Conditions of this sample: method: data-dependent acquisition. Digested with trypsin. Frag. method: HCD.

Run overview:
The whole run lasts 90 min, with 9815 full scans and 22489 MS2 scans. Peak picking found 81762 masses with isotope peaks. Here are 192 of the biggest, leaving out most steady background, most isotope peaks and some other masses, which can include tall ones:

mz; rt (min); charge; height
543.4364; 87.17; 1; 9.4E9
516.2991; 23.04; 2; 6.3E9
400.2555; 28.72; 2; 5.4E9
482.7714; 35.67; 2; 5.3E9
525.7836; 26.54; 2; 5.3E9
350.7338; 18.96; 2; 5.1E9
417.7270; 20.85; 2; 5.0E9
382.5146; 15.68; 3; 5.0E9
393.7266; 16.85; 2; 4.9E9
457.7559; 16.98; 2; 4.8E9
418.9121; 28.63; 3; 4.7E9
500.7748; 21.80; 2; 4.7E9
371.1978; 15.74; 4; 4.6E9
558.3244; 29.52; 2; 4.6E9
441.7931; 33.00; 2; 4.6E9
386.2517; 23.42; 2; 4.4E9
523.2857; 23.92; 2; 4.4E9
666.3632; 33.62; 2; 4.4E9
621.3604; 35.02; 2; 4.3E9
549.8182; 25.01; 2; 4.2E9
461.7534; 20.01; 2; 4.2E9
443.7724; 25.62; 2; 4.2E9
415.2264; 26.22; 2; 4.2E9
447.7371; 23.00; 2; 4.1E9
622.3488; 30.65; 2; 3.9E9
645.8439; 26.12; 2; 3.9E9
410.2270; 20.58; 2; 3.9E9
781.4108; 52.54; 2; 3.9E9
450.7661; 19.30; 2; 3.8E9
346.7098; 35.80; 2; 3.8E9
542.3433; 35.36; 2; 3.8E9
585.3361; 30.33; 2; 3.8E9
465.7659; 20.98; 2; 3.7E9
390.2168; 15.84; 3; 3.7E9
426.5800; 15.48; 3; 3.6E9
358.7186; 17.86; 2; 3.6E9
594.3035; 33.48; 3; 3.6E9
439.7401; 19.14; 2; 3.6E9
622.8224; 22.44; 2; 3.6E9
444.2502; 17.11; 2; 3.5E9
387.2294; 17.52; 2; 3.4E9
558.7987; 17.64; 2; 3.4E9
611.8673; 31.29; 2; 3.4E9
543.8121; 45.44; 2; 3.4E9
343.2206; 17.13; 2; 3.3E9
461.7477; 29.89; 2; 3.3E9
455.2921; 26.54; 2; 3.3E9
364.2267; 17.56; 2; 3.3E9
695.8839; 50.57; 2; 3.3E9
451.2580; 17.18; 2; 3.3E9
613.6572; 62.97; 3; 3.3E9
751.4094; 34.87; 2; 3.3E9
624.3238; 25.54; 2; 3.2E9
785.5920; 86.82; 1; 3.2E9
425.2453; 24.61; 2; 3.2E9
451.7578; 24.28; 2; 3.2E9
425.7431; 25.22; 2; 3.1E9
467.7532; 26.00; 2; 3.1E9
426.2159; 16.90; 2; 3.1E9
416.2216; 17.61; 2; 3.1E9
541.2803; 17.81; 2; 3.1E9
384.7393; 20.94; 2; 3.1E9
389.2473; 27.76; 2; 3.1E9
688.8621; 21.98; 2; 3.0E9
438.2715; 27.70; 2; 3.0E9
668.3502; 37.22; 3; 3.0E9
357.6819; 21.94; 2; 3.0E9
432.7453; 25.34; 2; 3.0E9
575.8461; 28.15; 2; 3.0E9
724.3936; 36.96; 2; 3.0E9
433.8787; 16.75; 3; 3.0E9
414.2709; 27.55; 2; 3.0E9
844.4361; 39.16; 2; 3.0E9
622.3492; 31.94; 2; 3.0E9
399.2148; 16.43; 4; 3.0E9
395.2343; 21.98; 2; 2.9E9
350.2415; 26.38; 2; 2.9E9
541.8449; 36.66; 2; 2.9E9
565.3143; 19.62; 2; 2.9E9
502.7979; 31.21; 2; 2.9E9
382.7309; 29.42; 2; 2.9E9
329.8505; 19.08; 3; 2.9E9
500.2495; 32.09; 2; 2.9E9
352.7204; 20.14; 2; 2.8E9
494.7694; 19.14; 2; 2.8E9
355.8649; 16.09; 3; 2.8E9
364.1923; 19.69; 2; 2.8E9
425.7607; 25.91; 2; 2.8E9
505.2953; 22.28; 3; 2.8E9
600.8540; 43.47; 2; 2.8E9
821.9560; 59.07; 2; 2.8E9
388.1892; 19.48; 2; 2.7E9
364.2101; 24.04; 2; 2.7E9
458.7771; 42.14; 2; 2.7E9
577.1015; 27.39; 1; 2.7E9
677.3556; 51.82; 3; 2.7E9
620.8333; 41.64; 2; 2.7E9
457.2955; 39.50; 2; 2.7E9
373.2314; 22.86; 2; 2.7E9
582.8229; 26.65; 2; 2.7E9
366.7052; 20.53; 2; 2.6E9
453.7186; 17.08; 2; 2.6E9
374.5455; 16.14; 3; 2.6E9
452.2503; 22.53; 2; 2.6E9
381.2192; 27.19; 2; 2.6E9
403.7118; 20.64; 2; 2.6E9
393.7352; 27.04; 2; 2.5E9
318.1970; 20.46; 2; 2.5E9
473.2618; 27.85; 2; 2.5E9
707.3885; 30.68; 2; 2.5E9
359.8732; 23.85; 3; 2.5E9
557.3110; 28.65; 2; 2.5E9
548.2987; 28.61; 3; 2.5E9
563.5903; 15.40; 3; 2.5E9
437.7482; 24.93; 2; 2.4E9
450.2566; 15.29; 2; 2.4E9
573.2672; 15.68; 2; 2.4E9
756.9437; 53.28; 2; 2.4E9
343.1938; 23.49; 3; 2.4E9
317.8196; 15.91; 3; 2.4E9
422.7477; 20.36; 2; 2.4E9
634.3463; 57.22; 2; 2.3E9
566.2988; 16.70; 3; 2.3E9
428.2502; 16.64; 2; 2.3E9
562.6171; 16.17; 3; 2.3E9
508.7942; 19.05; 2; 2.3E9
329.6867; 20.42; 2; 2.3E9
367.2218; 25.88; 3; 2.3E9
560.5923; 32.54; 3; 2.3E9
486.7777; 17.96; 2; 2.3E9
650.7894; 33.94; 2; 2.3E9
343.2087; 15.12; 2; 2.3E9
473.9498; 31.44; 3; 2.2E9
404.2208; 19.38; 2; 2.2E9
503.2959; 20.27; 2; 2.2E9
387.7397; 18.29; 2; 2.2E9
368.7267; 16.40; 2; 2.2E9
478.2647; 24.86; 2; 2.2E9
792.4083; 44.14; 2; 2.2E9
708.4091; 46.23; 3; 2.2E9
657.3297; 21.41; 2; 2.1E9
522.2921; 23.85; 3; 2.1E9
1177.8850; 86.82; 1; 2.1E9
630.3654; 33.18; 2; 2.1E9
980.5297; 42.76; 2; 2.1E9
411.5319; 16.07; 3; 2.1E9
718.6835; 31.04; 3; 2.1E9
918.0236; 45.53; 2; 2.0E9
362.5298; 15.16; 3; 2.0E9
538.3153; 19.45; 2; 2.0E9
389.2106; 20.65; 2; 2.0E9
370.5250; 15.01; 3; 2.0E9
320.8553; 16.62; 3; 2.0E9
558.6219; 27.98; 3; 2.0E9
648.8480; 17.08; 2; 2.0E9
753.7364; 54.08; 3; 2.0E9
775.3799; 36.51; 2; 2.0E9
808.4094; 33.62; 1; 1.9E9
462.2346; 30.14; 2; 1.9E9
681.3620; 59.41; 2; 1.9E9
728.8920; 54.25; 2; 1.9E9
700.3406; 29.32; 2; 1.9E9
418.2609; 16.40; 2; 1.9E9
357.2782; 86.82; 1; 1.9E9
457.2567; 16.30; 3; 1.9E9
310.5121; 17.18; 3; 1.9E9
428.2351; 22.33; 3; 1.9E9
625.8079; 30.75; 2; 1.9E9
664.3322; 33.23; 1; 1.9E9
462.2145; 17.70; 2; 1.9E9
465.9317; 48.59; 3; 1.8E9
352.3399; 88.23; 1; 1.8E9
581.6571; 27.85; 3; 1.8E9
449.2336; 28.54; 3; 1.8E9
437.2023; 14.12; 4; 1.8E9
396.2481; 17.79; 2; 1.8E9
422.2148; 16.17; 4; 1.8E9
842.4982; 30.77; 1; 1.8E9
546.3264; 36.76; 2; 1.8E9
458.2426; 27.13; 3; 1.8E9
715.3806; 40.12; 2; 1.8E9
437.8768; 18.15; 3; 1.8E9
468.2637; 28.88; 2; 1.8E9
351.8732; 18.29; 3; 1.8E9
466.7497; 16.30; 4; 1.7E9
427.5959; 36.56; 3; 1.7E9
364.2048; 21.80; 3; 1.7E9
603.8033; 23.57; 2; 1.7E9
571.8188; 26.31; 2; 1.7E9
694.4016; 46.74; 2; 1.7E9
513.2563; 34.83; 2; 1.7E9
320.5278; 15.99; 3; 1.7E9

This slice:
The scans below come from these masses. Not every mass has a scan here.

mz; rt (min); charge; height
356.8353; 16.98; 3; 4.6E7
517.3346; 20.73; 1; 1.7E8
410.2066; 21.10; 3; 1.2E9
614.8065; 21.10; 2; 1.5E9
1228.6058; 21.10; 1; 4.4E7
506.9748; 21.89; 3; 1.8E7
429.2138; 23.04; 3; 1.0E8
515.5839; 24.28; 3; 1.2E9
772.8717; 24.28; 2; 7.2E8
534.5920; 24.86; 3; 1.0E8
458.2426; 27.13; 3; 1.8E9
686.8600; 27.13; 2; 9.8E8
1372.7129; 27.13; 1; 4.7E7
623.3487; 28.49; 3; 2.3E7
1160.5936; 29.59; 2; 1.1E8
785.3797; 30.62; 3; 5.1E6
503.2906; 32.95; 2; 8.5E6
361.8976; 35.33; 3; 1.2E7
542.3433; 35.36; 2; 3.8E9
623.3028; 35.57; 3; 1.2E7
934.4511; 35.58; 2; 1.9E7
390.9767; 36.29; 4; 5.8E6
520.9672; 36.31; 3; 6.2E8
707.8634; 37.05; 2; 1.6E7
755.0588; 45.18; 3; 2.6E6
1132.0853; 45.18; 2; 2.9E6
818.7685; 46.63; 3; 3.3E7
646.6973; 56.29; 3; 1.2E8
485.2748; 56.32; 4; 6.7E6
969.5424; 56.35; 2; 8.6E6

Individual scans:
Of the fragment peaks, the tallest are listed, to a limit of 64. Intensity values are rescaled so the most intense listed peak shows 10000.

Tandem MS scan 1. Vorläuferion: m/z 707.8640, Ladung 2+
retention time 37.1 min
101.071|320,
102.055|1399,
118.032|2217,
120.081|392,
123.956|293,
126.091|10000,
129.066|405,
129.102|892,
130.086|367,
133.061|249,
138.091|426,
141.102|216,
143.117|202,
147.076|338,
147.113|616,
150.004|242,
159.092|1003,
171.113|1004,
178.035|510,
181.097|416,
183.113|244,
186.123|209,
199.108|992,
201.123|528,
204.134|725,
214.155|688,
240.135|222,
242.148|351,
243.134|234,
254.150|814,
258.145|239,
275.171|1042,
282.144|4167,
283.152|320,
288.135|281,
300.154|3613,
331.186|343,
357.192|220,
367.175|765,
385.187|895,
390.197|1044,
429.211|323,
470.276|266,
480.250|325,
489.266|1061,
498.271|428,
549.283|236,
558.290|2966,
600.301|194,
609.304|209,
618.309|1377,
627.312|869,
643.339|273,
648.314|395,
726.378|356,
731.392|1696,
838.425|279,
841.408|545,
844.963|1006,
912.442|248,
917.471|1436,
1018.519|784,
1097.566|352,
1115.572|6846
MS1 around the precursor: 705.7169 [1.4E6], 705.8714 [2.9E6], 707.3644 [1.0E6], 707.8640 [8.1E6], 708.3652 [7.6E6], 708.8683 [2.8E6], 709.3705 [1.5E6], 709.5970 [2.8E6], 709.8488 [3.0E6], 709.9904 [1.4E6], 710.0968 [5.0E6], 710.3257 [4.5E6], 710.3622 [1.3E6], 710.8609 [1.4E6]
Top hit: EK[Acetyl]PTWLEVDAGK
Chance of being right: 90%
Other contenders: none in contention
What each peak is: 126.091 = imm K(ac)-NH3; 1115.572 = y10; 282.144 = b2-H2O; 300.154 = b2; 558.290 = y10(2+); 731.392 = y7; 917.471 = y8; 102.055 = a1; 618.309 = y6; 489.266 = y5; 390.197 = y4; 275.171 = y3; 171.113 = int. PT-CO; 159.092 = imm W; 199.108 = int. PT; 385.187 = int. PTW; 129.102 = y1-H2O; 627.312 = int. PTWLE; 1018.519 = y9; 367.175 = int. PTW-H2O; 204.134 = y2; 147.113 = y1; 498.271 = int. PTWL; 181.097 = int. PT-H2O; 129.066 = int. AG; 130.086 = y1-NH3; 726.378 = int. PTWLEV; 1097.566 = y10-H2O; 429.211 = int. WLE; 101.071 = int. AG-CO; 288.135 = int. TW; 643.339 = y11(2+); 258.145 = y3-NH3; 549.283 = y10-H2O(2+); 243.134 = int. LE; 357.192 = y7-H2O(2+); 186.123 = y2-H2O; 143.117 = imm K(ac); 600.301 = y6-H2O

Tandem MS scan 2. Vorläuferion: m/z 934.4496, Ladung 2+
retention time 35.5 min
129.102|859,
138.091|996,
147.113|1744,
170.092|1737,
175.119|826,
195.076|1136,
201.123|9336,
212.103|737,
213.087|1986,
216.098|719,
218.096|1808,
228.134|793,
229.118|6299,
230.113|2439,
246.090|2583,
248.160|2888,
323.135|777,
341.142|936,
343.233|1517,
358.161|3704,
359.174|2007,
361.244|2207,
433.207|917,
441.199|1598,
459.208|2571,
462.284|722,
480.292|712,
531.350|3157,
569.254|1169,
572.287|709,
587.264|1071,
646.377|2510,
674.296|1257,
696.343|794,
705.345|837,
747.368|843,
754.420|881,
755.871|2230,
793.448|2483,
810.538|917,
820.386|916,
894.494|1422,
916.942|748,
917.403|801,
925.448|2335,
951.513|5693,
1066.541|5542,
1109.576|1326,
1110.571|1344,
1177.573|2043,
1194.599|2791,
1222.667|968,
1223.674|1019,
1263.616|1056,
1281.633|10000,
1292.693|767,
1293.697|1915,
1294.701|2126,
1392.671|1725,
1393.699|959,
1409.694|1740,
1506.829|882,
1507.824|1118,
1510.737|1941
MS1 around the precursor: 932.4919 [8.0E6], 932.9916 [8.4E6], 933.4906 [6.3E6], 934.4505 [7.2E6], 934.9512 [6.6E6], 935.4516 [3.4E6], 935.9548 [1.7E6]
Top hit: DLETQSQDGTFDK[Acetyl]LTK
Chance of being right: 90%
Other contenders: none in contention
What each peak is: 1281.633 = y11; 201.123 = a2; 229.118 = b2; 951.513 = y8; 1066.541 = y9; 358.161 = b3; 531.350 = y4; 248.160 = y2; 1194.599 = y10; 459.208 = b4; 646.377 = y5; 793.448 = y6; 230.113 = int. TQ; 925.448 = p-H2O(2+); 755.871 = y13(2+); 361.244 = y3; 1177.573 = y10-NH3; 1510.737 = y13; 147.113 = y1; 1409.694 = y12; 1392.671 = y12-NH3; 441.199 = b4-H2O; 343.233 = y3-H2O; 894.494 = y7; 674.296 = b6; 569.254 = b5-H2O; 587.264 = b5; 1263.616 = y11-H2O; 433.207 = int. FDK[Acetyl]; 820.386 = y14(2+); 129.102 = y1-H2O; 705.345 = y12(2+); 696.343 = y12-H2O(2+); 212.103 = int. TQ-H2O; 216.098 = int. QS

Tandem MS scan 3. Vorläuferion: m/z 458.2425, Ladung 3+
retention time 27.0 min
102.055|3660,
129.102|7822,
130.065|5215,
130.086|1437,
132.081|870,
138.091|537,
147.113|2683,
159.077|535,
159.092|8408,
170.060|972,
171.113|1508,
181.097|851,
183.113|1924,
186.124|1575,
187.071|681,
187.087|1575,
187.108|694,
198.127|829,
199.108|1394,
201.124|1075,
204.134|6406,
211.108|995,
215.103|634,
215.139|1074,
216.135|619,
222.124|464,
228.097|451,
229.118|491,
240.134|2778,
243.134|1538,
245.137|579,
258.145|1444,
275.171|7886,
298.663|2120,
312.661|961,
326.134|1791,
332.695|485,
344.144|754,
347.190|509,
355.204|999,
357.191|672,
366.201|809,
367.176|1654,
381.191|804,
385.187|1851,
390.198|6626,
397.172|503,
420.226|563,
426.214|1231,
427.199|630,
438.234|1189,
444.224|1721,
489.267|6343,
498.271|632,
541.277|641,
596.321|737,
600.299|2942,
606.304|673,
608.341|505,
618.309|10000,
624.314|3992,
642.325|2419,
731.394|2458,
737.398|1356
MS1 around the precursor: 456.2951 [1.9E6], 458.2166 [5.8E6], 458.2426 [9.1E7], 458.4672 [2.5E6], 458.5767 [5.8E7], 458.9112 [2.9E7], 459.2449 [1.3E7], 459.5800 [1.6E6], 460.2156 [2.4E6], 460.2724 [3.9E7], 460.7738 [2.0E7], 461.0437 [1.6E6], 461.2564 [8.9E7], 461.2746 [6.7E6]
Against scan 1, this peptide measures about 42.01 Da lighter. Shared peaks include that scan's y1, y2, y3, y4, y5, y6 and y7. Shifted by that mass: scan 1's b2 to 258.145.
Top hit: EKPTWLEVDAGK
Chance of being right: 99%
Other contenders: none in contention
What each peak is: 618.309 = y6; 159.092 = imm W; 275.171 = y3; 129.102 = y1-H2O; 390.198 = y4; 204.134 = y2; 489.267 = y5; 624.314 = b5-H2O; 102.055 = a1; 600.299 = y6-H2O; 240.134 = b2-H2O; 147.113 = y1; 731.394 = y7; 642.325 = b5; 385.187 = int. PTW; 326.134 = int. EVD-H2O; 367.176 = int. PTW-H2O; 186.124 = y2-H2O; 187.087 = y4-NH3(2+); 243.134 = int. LE; 171.113 = int. PT-CO; 258.145 = b2; 130.086 = y1-NH3; 199.108 = int. PT; 737.398 = b6-H2O; 438.234 = b4-H2O; 201.124 = int. EV-CO; 215.139 = int. LE-CO; 211.108 = int. EV-H2O; 312.661 = b5-H2O(2+); 181.097 = int. PT-H2O; 366.201 = y7(2+); 344.144 = int. EVD; 187.108 = y2-NH3; 187.071 = int. DA; 357.191 = y7-H2O(2+); 215.103 = int. VD; 498.271 = int. PTWL; 245.137 = y5(2+); 138.091 = y3(2+); 159.077 = int. DA-CO; 229.118 = int. EV

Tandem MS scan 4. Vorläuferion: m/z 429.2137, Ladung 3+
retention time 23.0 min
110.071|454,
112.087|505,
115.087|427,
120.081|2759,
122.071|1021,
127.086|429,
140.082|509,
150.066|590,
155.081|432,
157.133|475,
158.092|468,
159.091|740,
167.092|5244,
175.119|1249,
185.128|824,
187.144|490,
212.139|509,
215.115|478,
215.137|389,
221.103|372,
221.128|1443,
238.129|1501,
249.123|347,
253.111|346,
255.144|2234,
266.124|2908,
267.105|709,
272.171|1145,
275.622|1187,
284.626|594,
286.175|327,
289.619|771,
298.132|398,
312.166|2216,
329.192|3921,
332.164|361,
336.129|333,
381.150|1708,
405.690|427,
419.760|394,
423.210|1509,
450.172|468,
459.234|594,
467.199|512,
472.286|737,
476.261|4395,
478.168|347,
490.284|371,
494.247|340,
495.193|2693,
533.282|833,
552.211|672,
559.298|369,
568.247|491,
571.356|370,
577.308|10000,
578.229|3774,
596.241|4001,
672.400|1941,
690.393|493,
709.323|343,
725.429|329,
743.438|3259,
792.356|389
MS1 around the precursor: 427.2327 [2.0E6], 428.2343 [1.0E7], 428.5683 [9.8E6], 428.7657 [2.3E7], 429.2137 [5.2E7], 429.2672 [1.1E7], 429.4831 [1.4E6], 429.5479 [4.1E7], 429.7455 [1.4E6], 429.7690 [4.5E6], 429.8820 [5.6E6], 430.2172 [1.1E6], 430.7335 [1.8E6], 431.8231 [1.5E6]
Top hit: [Carbamidomethyl]-HADNTLTFGPR
Chance of being right: 45%
Other contenders: H[Carbamidomethyl]ADNTLTFGPR, probability 30%
What each peak is for the leading candidate: 577.308 = y5; 167.092 = a1; 476.261 = y4; 596.241 = b5; 329.192 = y3; 578.229 = b5-H2O; 266.124 = b2; 120.081 = imm F; 495.193 = b4; 255.144 = y2-NH3; 312.166 = y3-NH3; 381.150 = b3; 423.210 = p-H2O(3+); 238.129 = a2; 221.128 = int. TF-CO; 175.119 = y1; 272.171 = y2; 289.619 = b5-H2O(2+); 459.234 = y4-NH3; 467.199 = a4; 112.087 = imm R-NH3; 690.393 = y6; 568.247 = a5; 187.144 = int. TL-CO; 158.092 = y1-NH3; 110.071 = imm H; 155.081 = int. GP; 127.086 = int. GP-CO; 405.690 = b7(2+); 215.137 = int. TL; 792.356 = b7-H2O; 559.298 = y5-H2O; 478.168 = b4-NH3; 249.123 = int. TF; 709.323 = b6

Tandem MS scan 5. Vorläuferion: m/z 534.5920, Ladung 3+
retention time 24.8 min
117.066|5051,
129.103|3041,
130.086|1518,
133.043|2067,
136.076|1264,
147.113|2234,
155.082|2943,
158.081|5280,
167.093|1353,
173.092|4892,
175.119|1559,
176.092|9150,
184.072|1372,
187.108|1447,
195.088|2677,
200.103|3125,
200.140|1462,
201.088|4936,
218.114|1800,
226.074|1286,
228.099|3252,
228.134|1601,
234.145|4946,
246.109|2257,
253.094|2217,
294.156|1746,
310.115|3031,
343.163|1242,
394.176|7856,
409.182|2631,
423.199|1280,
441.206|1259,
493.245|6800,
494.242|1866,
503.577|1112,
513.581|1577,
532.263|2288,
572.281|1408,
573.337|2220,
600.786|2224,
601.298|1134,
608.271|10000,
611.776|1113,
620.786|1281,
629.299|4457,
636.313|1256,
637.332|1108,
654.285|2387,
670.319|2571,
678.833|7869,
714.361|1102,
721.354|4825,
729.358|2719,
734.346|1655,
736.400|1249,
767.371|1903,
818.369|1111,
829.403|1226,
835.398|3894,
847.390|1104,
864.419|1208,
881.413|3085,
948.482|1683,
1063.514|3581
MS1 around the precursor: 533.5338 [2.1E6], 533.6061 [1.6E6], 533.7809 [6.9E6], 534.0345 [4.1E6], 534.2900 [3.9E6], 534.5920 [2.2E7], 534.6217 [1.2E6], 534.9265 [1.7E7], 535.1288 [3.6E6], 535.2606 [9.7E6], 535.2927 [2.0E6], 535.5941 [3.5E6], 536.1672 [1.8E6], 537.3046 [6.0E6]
Top hit: [Carbamidomethyl]-STVGHDLNLDVC[Carbamidomethyl]SK
Chance of being right: 75%
Other contenders: none in contention
What each peak is: 608.271 = y5; 678.833 = y12(2+); 394.176 = y3; 493.245 = y4; 117.066 = a1; 234.145 = y2; 721.354 = y6; 629.299 = y11(2+); 835.398 = y7; 1063.514 = y9; 228.099 = b2-H2O; 881.413 = b8; 129.103 = y1-H2O; 310.115 = int. GHD; 729.358 = y13(2+); 195.088 = int. GH; 409.182 = int. VGHD; 670.319 = y12-NH3(2+); 654.285 = b6; 532.263 = y9(2+); 246.109 = b2; 147.113 = y1; 600.786 = y10(2+); 253.094 = int. HD; 133.043 = imm C(cam); 767.371 = b7; 218.114 = a2; 294.156 = int. VGH; 948.482 = y8; 228.134 = int. LN; 130.086 = y1-NH3; 200.140 = int. LN-CO; 167.093 = int. GH-CO; 620.786 = y11-NH3(2+); 423.199 = int. GHDL; 441.206 = b8(2+); 343.163 = int. DLN; 818.369 = y7-NH3

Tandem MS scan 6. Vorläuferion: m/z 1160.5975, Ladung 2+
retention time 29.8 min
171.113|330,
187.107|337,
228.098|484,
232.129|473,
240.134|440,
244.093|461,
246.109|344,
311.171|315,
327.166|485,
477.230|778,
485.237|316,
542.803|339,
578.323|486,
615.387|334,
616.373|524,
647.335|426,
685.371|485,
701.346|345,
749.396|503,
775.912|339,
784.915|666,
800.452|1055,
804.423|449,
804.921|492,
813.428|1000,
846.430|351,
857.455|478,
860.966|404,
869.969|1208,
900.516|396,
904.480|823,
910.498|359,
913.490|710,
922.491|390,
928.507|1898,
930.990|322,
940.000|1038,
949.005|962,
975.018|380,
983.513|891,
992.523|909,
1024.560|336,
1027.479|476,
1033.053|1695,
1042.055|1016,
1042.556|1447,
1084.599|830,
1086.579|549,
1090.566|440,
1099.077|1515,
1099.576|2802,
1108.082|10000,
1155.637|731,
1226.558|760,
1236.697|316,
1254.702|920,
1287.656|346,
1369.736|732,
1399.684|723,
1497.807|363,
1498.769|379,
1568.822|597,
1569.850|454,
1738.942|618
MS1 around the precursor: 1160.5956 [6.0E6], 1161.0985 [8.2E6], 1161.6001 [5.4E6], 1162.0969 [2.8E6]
Top hit: [Carbamidomethyl]-KVSISTTMGAGVAVDQAGLSASVN
Chance of being right: 35%
Other contenders: none in contention
What each peak is: 477.230 = y5; 232.129 = y2; 647.335 = y7; 846.430 = y9; 1287.656 = y14; 701.346 = y8-NH3

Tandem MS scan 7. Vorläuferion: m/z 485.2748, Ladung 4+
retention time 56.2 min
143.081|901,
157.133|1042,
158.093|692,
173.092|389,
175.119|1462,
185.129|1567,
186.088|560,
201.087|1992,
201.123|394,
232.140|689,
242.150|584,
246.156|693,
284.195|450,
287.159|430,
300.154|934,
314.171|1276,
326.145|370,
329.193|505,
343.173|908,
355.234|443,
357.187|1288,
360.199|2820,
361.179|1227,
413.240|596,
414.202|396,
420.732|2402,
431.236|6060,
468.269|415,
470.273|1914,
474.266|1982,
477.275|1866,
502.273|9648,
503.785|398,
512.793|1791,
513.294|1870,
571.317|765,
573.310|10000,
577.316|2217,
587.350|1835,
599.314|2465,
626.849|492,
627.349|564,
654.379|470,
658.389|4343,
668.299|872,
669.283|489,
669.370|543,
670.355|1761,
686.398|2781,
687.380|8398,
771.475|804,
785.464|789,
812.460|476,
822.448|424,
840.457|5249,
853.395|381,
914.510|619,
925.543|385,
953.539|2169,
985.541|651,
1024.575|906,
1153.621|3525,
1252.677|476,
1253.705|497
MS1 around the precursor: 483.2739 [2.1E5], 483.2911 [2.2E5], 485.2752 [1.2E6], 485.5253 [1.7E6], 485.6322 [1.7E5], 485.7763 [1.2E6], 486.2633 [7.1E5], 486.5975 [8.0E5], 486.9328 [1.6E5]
Top hit: RAELEAK[Acetyl]LAEVLAAANAR
Chance of being right: 90%
Other contenders: none in contention
What each peak is: 573.310 = y6; 502.273 = y5; 431.236 = y4; 840.457 = b7; 1153.621 = b10; 360.199 = y3; 686.398 = y7; 599.314 = b5; 420.732 = b7(2+); 577.316 = b10(2+); 953.539 = b8; 201.087 = int. AE; 470.273 = b4; 513.294 = b9(2+) M+1; 477.275 = b8(2+); 512.793 = b9(2+); 670.355 = b6; 185.129 = int. LA; 175.119 = y1; 357.187 = b3; 314.171 = int. AEL; 157.133 = int. LA-CO; 300.154 = int. AEV; 343.173 = y3-NH3; 1024.575 = b9; 143.081 = int. AA; 785.464 = y8; 571.317 = a5; 246.156 = y2; 158.093 = y1-NH3; 985.541 = y10; 914.510 = y9; 413.240 = int. LAEV; 242.150 = int. AK[Acetyl]; 627.349 = b11(2+) M+1; 186.088 = int. AN; 669.370 = y7-NH3; 329.193 = a3; 626.849 = b11(2+); 812.460 = a7; 284.195 = int. K[Acetyl]L; 355.234 = int. AK[Acetyl]L; 287.159 = y6(2+); 822.448 = b7-H2O; 468.269 = b8-H2O(2+); 503.785 = b9-H2O(2+); 173.092 = int. AE-CO; 925.543 = a8

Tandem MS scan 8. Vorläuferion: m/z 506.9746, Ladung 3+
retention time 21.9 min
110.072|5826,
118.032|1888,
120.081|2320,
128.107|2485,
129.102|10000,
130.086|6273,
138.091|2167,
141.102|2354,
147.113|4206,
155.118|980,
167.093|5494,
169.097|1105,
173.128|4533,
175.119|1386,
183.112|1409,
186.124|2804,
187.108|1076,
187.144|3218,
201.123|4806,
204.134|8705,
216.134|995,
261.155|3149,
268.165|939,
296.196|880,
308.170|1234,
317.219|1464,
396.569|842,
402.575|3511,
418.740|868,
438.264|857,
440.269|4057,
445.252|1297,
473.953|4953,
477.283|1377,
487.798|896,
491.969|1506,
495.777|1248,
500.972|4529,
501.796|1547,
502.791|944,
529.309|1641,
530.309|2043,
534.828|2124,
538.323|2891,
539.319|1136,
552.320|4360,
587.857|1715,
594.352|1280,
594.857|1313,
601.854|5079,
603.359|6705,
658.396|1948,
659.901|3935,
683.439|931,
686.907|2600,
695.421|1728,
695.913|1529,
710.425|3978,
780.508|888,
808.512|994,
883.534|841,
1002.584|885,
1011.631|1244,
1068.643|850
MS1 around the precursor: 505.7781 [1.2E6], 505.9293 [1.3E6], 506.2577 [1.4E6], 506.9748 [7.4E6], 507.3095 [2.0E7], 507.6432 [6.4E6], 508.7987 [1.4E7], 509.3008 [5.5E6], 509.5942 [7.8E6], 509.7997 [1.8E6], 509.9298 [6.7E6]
Top hit: VTIH[Carbamidomethyl]TARPGIVIGK
Chance of being right: 70%
Other contenders: none in contention
What each peak is: 129.102 = y1-H2O; 204.134 = y2; 603.359 = y11(2+); 130.086 = y1-NH3; 110.072 = imm H; 601.854 = b11(2+); 473.953 = y13(3+); 201.123 = b2; 173.128 = a2; 500.972 = p-H2O(3+); 552.320 = b10(2+); 147.113 = y1; 440.269 = y12(3+); 710.425 = y13(2+); 659.901 = y12(2+); 402.575 = y11(3+); 186.124 = y2-H2O; 686.907 = b13(2+); 658.396 = b12(2+); 317.219 = y3; 183.112 = b2-H2O; 594.857 = y11-H2O(2+) M+1; 594.352 = y11-H2O(2+); 495.777 = b9(2+); 1011.631 = y10; 308.170 = int. IH[Carbamidomethyl]; 187.108 = y2-NH3; 268.165 = int. PGI; 683.439 = y7; 296.196 = b3-H2O; 418.740 = b7(2+)

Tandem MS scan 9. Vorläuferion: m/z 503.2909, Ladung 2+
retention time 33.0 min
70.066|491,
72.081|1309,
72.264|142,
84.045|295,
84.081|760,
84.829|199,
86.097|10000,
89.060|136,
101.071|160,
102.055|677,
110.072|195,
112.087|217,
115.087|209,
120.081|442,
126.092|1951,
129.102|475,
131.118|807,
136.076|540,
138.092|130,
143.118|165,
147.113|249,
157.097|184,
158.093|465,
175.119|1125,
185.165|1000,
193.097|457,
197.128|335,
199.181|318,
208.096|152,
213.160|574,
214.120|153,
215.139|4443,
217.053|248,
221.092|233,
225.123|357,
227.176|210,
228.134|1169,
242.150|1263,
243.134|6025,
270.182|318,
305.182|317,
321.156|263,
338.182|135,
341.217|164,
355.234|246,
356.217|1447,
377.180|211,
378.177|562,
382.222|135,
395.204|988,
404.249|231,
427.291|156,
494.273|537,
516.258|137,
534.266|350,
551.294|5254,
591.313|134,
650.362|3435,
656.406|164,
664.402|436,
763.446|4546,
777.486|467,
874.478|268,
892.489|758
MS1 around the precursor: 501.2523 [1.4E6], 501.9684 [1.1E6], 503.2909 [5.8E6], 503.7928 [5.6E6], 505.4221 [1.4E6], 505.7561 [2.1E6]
Top hit: LQ[Deamidated]LVGVGYR
Chance of being right: 99%
Other contenders: none in contention
What each peak is: 86.097 = imm L/I; 243.134 = b2; 551.294 = y5; 763.446 = y7; 215.139 = a2; 650.362 = y6; 356.217 = b3; 72.081 = imm V; 175.119 = y1; 185.165 = int. LV-CO; 395.204 = y3; 892.489 = y8; 213.160 = int. LV; 378.177 = y3-NH3; 136.076 = imm Y; 494.273 = y4; 129.102 = int. VG-CO; 158.093 = y1-NH3; 193.097 = int. GY-CO; 225.123 = b2-H2O; 534.266 = y5-NH3; 270.182 = int. LVG; 321.156 = y2-NH3; 221.092 = int. GY; 112.087 = imm R-NH3; 377.180 = int. GVGY; 157.097 = int. VG; 214.120 = int. GVG; 382.222 = y7(2+); 338.182 = y2

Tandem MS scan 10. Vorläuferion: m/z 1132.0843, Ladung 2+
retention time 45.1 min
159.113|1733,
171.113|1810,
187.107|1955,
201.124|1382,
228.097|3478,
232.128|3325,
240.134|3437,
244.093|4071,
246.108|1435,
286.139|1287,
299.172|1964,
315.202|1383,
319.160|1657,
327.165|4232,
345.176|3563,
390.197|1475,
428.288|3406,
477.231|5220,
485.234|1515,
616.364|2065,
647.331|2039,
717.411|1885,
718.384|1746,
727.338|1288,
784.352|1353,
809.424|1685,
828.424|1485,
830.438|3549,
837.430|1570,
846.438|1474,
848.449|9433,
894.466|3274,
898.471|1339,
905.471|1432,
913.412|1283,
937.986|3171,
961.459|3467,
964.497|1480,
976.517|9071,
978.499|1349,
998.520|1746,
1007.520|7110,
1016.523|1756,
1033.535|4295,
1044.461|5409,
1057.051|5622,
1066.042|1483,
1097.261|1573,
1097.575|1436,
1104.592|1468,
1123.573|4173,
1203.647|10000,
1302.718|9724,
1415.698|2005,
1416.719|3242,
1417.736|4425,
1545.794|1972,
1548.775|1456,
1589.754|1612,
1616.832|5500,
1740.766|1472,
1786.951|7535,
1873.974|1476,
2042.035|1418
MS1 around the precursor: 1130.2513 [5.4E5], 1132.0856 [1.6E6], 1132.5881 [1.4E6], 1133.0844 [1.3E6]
Top hit: KVSISTTMGAGVAVDQAGLSASVN
Chance of being right: 99%
Other contenders: none in contention
What each peak is: 1203.647 = b13; 1302.718 = b14; 848.449 = b8; 976.517 = b10; 1786.951 = b19; 1007.520 = b22-H2O(2+); 1057.051 = b23-H2O(2+); 1616.832 = b17; 477.231 = y5; 1417.736 = b15; 1033.535 = b11; 1123.573 = p-NH3(2+); 244.093 = int. DQ; 345.176 = int. SASV; 830.438 = b8-H2O; 228.097 = int. SAS-H2O; 961.459 = y10; 428.288 = b4; 232.128 = y2; 616.364 = b6; 647.331 = y7; 1415.698 = y16; 1545.794 = b16; 299.172 = int. AGVA; 187.107 = int. VS; 717.411 = b7; 171.113 = int. VA; 1016.523 = b22(2+); 718.384 = y8; 159.113 = int. VS-CO; 319.160 = y3; 837.430 = b18(2+); 828.424 = y9-H2O; 1066.042 = b23(2+); 964.497 = b21-NH3(2+); 1873.974 = b20; 390.197 = y4; 846.438 = y9; 246.108 = int. SAS; 905.471 = b9; 315.202 = b3; 201.124 = int. SI; 286.139 = int. AVD

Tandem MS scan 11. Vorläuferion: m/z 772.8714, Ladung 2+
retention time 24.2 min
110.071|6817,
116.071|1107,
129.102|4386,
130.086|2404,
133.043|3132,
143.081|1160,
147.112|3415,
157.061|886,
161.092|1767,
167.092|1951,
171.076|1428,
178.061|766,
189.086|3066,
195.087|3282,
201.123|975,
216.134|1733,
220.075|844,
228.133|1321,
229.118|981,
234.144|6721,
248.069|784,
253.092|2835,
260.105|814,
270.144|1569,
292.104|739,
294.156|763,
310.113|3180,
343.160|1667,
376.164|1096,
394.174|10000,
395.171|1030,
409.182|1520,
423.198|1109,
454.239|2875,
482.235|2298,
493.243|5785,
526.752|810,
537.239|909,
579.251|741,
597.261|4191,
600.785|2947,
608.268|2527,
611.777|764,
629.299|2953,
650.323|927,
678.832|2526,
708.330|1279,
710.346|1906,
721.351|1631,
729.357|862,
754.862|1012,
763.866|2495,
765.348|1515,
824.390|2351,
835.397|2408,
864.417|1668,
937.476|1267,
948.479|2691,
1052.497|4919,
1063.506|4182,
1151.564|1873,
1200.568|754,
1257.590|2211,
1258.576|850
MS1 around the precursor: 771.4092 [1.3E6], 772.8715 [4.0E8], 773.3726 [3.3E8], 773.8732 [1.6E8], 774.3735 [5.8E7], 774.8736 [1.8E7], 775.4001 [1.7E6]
Top hit: STVGHDLNLDVC[Carbamidomethyl]SK
Chance of being right: 99%
Other contenders: none in contention
What each peak is: 394.174 = y3; 110.071 = imm H; 234.144 = y2; 493.243 = y4; 1052.497 = b10; 129.102 = y1-H2O; 597.261 = b6; 1063.506 = y9; 147.112 = y1; 195.087 = int. GH; 310.113 = int. GHD; 133.043 = imm C(cam); 189.086 = b2; 629.299 = y11(2+); 600.785 = y10(2+); 454.239 = a5; 253.092 = int. HD; 948.479 = y8; 608.268 = y5; 678.832 = y12(2+); 763.866 = p-H2O(2+); 835.397 = y7; 130.086 = y1-NH3; 824.390 = b8; 482.235 = b5; 1257.590 = y11; 167.092 = int. GH-CO; 710.346 = b7; 1151.564 = b11; 161.092 = a2; 216.134 = y2-H2O; 343.160 = int. DLN; 721.351 = y6; 270.144 = b3-H2O; 409.182 = int. VGHD; 171.076 = b2-H2O; 228.133 = int. LN; 937.476 = b9; 423.198 = int. GHDL; 376.164 = y3-H2O; 229.118 = int. DL; 201.123 = int. TV; 729.357 = y13(2+); 220.075 = int. C[Carbamidomethyl]S-CO; 260.105 = int. VC[Carbamidomethyl]; 526.752 = b10(2+); 248.069 = int. C[Carbamidomethyl]S; 294.156 = int. VGH; 1200.568 = y10; 579.251 = b6-H2O

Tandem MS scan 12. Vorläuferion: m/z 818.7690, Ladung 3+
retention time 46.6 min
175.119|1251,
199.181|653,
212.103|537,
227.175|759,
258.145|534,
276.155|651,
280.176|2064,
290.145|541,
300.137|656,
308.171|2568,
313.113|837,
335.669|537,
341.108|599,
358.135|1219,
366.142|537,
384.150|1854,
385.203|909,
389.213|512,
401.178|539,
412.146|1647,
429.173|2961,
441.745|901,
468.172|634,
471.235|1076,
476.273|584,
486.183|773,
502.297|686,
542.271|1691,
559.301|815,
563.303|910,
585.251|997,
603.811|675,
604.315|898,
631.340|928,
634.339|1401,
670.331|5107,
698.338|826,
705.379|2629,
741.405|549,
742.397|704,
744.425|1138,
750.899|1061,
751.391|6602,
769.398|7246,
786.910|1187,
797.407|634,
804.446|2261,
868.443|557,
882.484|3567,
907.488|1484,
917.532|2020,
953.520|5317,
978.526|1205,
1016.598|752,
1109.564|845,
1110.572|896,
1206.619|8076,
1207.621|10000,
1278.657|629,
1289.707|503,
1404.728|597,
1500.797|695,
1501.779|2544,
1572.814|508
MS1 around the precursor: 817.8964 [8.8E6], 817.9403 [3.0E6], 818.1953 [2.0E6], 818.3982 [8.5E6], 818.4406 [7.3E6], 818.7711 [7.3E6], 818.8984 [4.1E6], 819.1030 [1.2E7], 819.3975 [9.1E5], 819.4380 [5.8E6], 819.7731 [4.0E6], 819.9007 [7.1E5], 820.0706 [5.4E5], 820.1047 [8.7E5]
Top hit: not identified

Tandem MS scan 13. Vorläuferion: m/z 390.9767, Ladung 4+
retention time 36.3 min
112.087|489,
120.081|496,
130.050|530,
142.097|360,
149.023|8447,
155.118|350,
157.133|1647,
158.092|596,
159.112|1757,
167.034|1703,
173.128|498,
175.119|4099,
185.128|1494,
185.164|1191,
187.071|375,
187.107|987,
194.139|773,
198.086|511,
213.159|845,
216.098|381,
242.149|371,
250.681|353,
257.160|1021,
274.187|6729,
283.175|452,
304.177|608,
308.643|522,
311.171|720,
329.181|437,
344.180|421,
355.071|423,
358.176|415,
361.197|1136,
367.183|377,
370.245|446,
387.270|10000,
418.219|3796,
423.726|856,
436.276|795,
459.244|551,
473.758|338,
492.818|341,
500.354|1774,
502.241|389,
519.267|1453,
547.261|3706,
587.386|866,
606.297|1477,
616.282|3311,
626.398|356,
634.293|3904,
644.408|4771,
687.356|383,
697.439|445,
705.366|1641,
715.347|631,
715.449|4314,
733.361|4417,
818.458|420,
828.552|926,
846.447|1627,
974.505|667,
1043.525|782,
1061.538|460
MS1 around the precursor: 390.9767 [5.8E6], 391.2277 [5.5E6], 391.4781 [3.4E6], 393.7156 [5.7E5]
Top hit: RFGGESVLAGSIIVR
Chance of being right: 99%
Other contenders: none in contention
What each peak is: 387.270 = y3; 274.187 = y2; 644.408 = y6; 733.361 = b7; 715.449 = y7; 175.119 = y1; 634.293 = b6; 418.219 = b4; 547.261 = b5; 616.282 = b6-H2O; 500.354 = y4; 159.112 = int. SV-CO; 157.133 = int. LA-CO; 705.366 = a7; 846.447 = b8; 185.128 = int. LA; 606.297 = a6; 519.267 = a5; 185.164 = int. VL-CO; 361.197 = b3; 257.160 = y2-NH3; 187.107 = int. SV; 587.386 = y5; 423.726 = b8(2+); 213.159 = int. VL; 1043.525 = b11-H2O; 194.139 = y3(2+); 974.505 = b10; 715.347 = b7-H2O; 304.177 = b2; 158.092 = y1-NH3; 459.244 = b9(2+); 308.643 = b6-H2O(2+); 198.086 = int. AGS-H2O; 120.081 = imm F; 112.087 = imm R-NH3; 1061.538 = b11; 370.245 = y3-NH3; 697.439 = y7-H2O; 329.181 = int. LAGS; 358.176 = b7-H2O(2+); 216.098 = int. AGS; 367.183 = b7(2+); 187.071 = int. GE; 242.149 = int. LAG; 626.398 = y6-H2O; 250.681 = y4(2+)

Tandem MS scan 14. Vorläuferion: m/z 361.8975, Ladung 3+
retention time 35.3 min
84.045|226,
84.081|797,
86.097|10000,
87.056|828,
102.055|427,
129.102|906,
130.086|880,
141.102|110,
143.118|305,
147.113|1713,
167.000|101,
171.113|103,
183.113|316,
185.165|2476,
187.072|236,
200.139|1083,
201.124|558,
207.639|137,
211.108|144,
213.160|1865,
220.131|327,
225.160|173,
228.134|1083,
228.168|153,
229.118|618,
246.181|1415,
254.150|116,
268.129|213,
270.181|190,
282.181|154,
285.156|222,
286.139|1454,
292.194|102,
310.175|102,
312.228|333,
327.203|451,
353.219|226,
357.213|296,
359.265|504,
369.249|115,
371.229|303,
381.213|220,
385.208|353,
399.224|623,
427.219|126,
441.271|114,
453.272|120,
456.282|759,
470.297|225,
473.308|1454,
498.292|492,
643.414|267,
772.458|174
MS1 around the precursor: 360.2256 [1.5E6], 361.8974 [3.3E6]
Top hit: VIVEGINLVK
Chance of being right: 99%
Other contenders: none in contention
What each peak is: 86.097 = imm L/I; 185.165 = a2; 213.160 = b2; 147.113 = y1; 286.139 = int. VEG; 473.308 = y4; 246.181 = y2; 228.134 = int. IN; 200.139 = int. IN-CO; 129.102 = y1-H2O; 130.086 = y1-NH3; 87.056 = imm N; 84.081 = imm K-NH3; 456.282 = y4-NH3; 399.224 = int. IVEG; 229.118 = int. VE; 201.124 = int. VE-CO; 359.265 = y3; 498.292 = b5; 327.203 = int. NLV; 102.055 = imm E; 312.228 = b3; 143.118 = int. GI-CO; 643.414 = y6; 187.072 = int. EG; 84.045 = imm E-H2O; 470.297 = a5; 285.156 = int. GIN; 268.129 = int. VEG-H2O; 772.458 = y7; 211.108 = int. VE-H2O; 441.271 = b4; 171.113 = int. GI

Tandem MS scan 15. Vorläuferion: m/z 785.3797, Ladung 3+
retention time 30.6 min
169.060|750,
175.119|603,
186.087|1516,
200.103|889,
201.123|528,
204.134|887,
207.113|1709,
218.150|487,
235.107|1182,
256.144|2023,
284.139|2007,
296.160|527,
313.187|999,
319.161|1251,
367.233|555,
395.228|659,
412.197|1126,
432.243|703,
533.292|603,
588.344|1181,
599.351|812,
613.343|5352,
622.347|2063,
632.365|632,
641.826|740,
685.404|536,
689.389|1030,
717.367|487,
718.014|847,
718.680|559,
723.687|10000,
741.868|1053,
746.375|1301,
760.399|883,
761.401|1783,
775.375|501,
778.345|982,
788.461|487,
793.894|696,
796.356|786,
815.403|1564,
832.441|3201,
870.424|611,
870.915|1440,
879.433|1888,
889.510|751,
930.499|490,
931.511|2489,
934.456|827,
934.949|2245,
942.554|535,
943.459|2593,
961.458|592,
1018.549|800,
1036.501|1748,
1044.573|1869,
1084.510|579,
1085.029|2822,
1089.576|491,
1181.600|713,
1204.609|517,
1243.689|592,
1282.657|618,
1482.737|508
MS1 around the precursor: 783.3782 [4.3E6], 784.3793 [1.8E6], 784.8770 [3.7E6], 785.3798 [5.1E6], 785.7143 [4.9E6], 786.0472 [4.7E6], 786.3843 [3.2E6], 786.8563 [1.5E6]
Top hit: ANPWQQFAETHNK[Acetyl]GDRVEGK
Chance of being right: 90%
Other contenders: none in contention
What each peak is: 723.687 = y18(3+); 1085.029 = y18(2+); 934.949 = y16-NH3(2+); 879.433 = y15(2+); 1036.501 = y17(2+); 815.403 = y14(2+); 186.087 = b2; 870.915 = y15-NH3(2+); 588.344 = y5; 412.197 = int. PWQ; 741.868 = y13(2+); 204.134 = y2; 760.399 = y7; 934.456 = y16-H2O(2+); 169.060 = b2-NH3; 641.826 = y11(2+); 1181.600 = y10; 432.243 = y4; 1282.657 = y11; 870.424 = y15-H2O(2+); 1482.737 = y13; 930.499 = y8

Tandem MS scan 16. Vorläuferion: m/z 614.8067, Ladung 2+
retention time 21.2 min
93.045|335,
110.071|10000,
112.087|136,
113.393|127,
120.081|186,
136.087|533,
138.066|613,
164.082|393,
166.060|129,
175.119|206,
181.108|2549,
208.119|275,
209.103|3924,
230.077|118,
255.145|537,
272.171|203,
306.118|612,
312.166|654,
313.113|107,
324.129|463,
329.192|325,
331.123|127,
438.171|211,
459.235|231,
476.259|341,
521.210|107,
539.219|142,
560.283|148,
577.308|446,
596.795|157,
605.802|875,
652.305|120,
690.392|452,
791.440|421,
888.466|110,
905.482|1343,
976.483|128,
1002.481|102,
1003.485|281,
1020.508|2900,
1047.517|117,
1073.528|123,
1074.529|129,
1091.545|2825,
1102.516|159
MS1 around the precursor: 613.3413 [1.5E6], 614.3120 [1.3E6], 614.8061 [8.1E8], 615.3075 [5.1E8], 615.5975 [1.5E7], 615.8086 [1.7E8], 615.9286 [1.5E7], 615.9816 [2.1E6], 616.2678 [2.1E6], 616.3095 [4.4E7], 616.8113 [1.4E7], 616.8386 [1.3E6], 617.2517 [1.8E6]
Top hit: HADNTLTFGPR
Chance of being right: 99%
Other contenders: none in contention
What each peak is: 110.071 = imm H; 209.103 = b2; 1020.508 = y9; 1091.545 = y10; 181.108 = a2; 905.482 = y8; 605.802 = p-H2O(2+); 312.166 = y3-NH3; 306.118 = b3-H2O; 255.145 = y2-NH3; 324.129 = b3; 690.392 = y6; 577.308 = y5; 791.440 = y7; 476.259 = y4; 329.192 = y3; 1003.485 = y9-NH3; 459.235 = y4-NH3; 438.171 = b4; 175.119 = y1; 272.171 = y2; 120.081 = imm F; 560.283 = y5-NH3; 539.219 = b5; 112.087 = imm R-NH3; 1074.529 = y10-NH3; 331.123 = int. DNT; 1073.528 = y10-H2O; 652.305 = b6; 230.077 = int. DN; 521.210 = b5-H2O; 313.113 = int. DNT-H2O

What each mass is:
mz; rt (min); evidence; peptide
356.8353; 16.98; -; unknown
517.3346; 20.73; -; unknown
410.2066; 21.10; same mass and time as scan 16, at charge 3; HADNTLTFGPR
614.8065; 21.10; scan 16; HADNTLTFGPR
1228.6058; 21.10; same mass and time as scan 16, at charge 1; HADNTLTFGPR
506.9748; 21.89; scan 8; VTIH[Carbamidomethyl]TARPGIVIGK (uncertain)
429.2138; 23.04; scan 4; [Carbamidomethyl]-HADNTLTFGPR (only a guess)
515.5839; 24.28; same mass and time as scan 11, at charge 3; STVGHDLNLDVC[Carbamidomethyl]SK
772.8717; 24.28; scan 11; STVGHDLNLDVC[Carbamidomethyl]SK
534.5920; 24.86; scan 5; [Carbamidomethyl]-STVGHDLNLDVC[Carbamidomethyl]SK (uncertain)
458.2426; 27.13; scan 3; EKPTWLEVDAGK
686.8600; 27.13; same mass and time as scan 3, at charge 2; EKPTWLEVDAGK
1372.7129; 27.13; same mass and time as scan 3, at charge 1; EKPTWLEVDAGK
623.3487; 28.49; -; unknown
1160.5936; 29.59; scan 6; [Carbamidomethyl]-KVSISTTMGAGVAVDQAGLSASVN (only a guess)
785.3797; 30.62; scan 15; ANPWQQFAETHNK[Acetyl]GDRVEGK
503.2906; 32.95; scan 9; LQ[Deamidated]LVGVGYR
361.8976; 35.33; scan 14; VIVEGINLVK
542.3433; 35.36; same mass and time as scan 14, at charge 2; VIVEGINLVK
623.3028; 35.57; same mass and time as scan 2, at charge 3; DLETQSQDGTFDK[Acetyl]LTK
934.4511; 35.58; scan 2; DLETQSQDGTFDK[Acetyl]LTK
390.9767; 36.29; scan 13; RFGGESVLAGSIIVR
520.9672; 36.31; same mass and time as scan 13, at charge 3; RFGGESVLAGSIIVR
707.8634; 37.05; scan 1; EK[Acetyl]PTWLEVDAGK
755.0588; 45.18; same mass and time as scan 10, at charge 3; KVSISTTMGAGVAVDQAGLSASVN
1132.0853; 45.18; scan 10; KVSISTTMGAGVAVDQAGLSASVN
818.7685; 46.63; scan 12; unknown
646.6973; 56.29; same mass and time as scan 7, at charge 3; RAELEAK[Acetyl]LAEVLAAANAR
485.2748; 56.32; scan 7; RAELEAK[Acetyl]LAEVLAAANAR
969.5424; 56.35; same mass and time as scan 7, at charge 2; RAELEAK[Acetyl]LAEVLAAANAR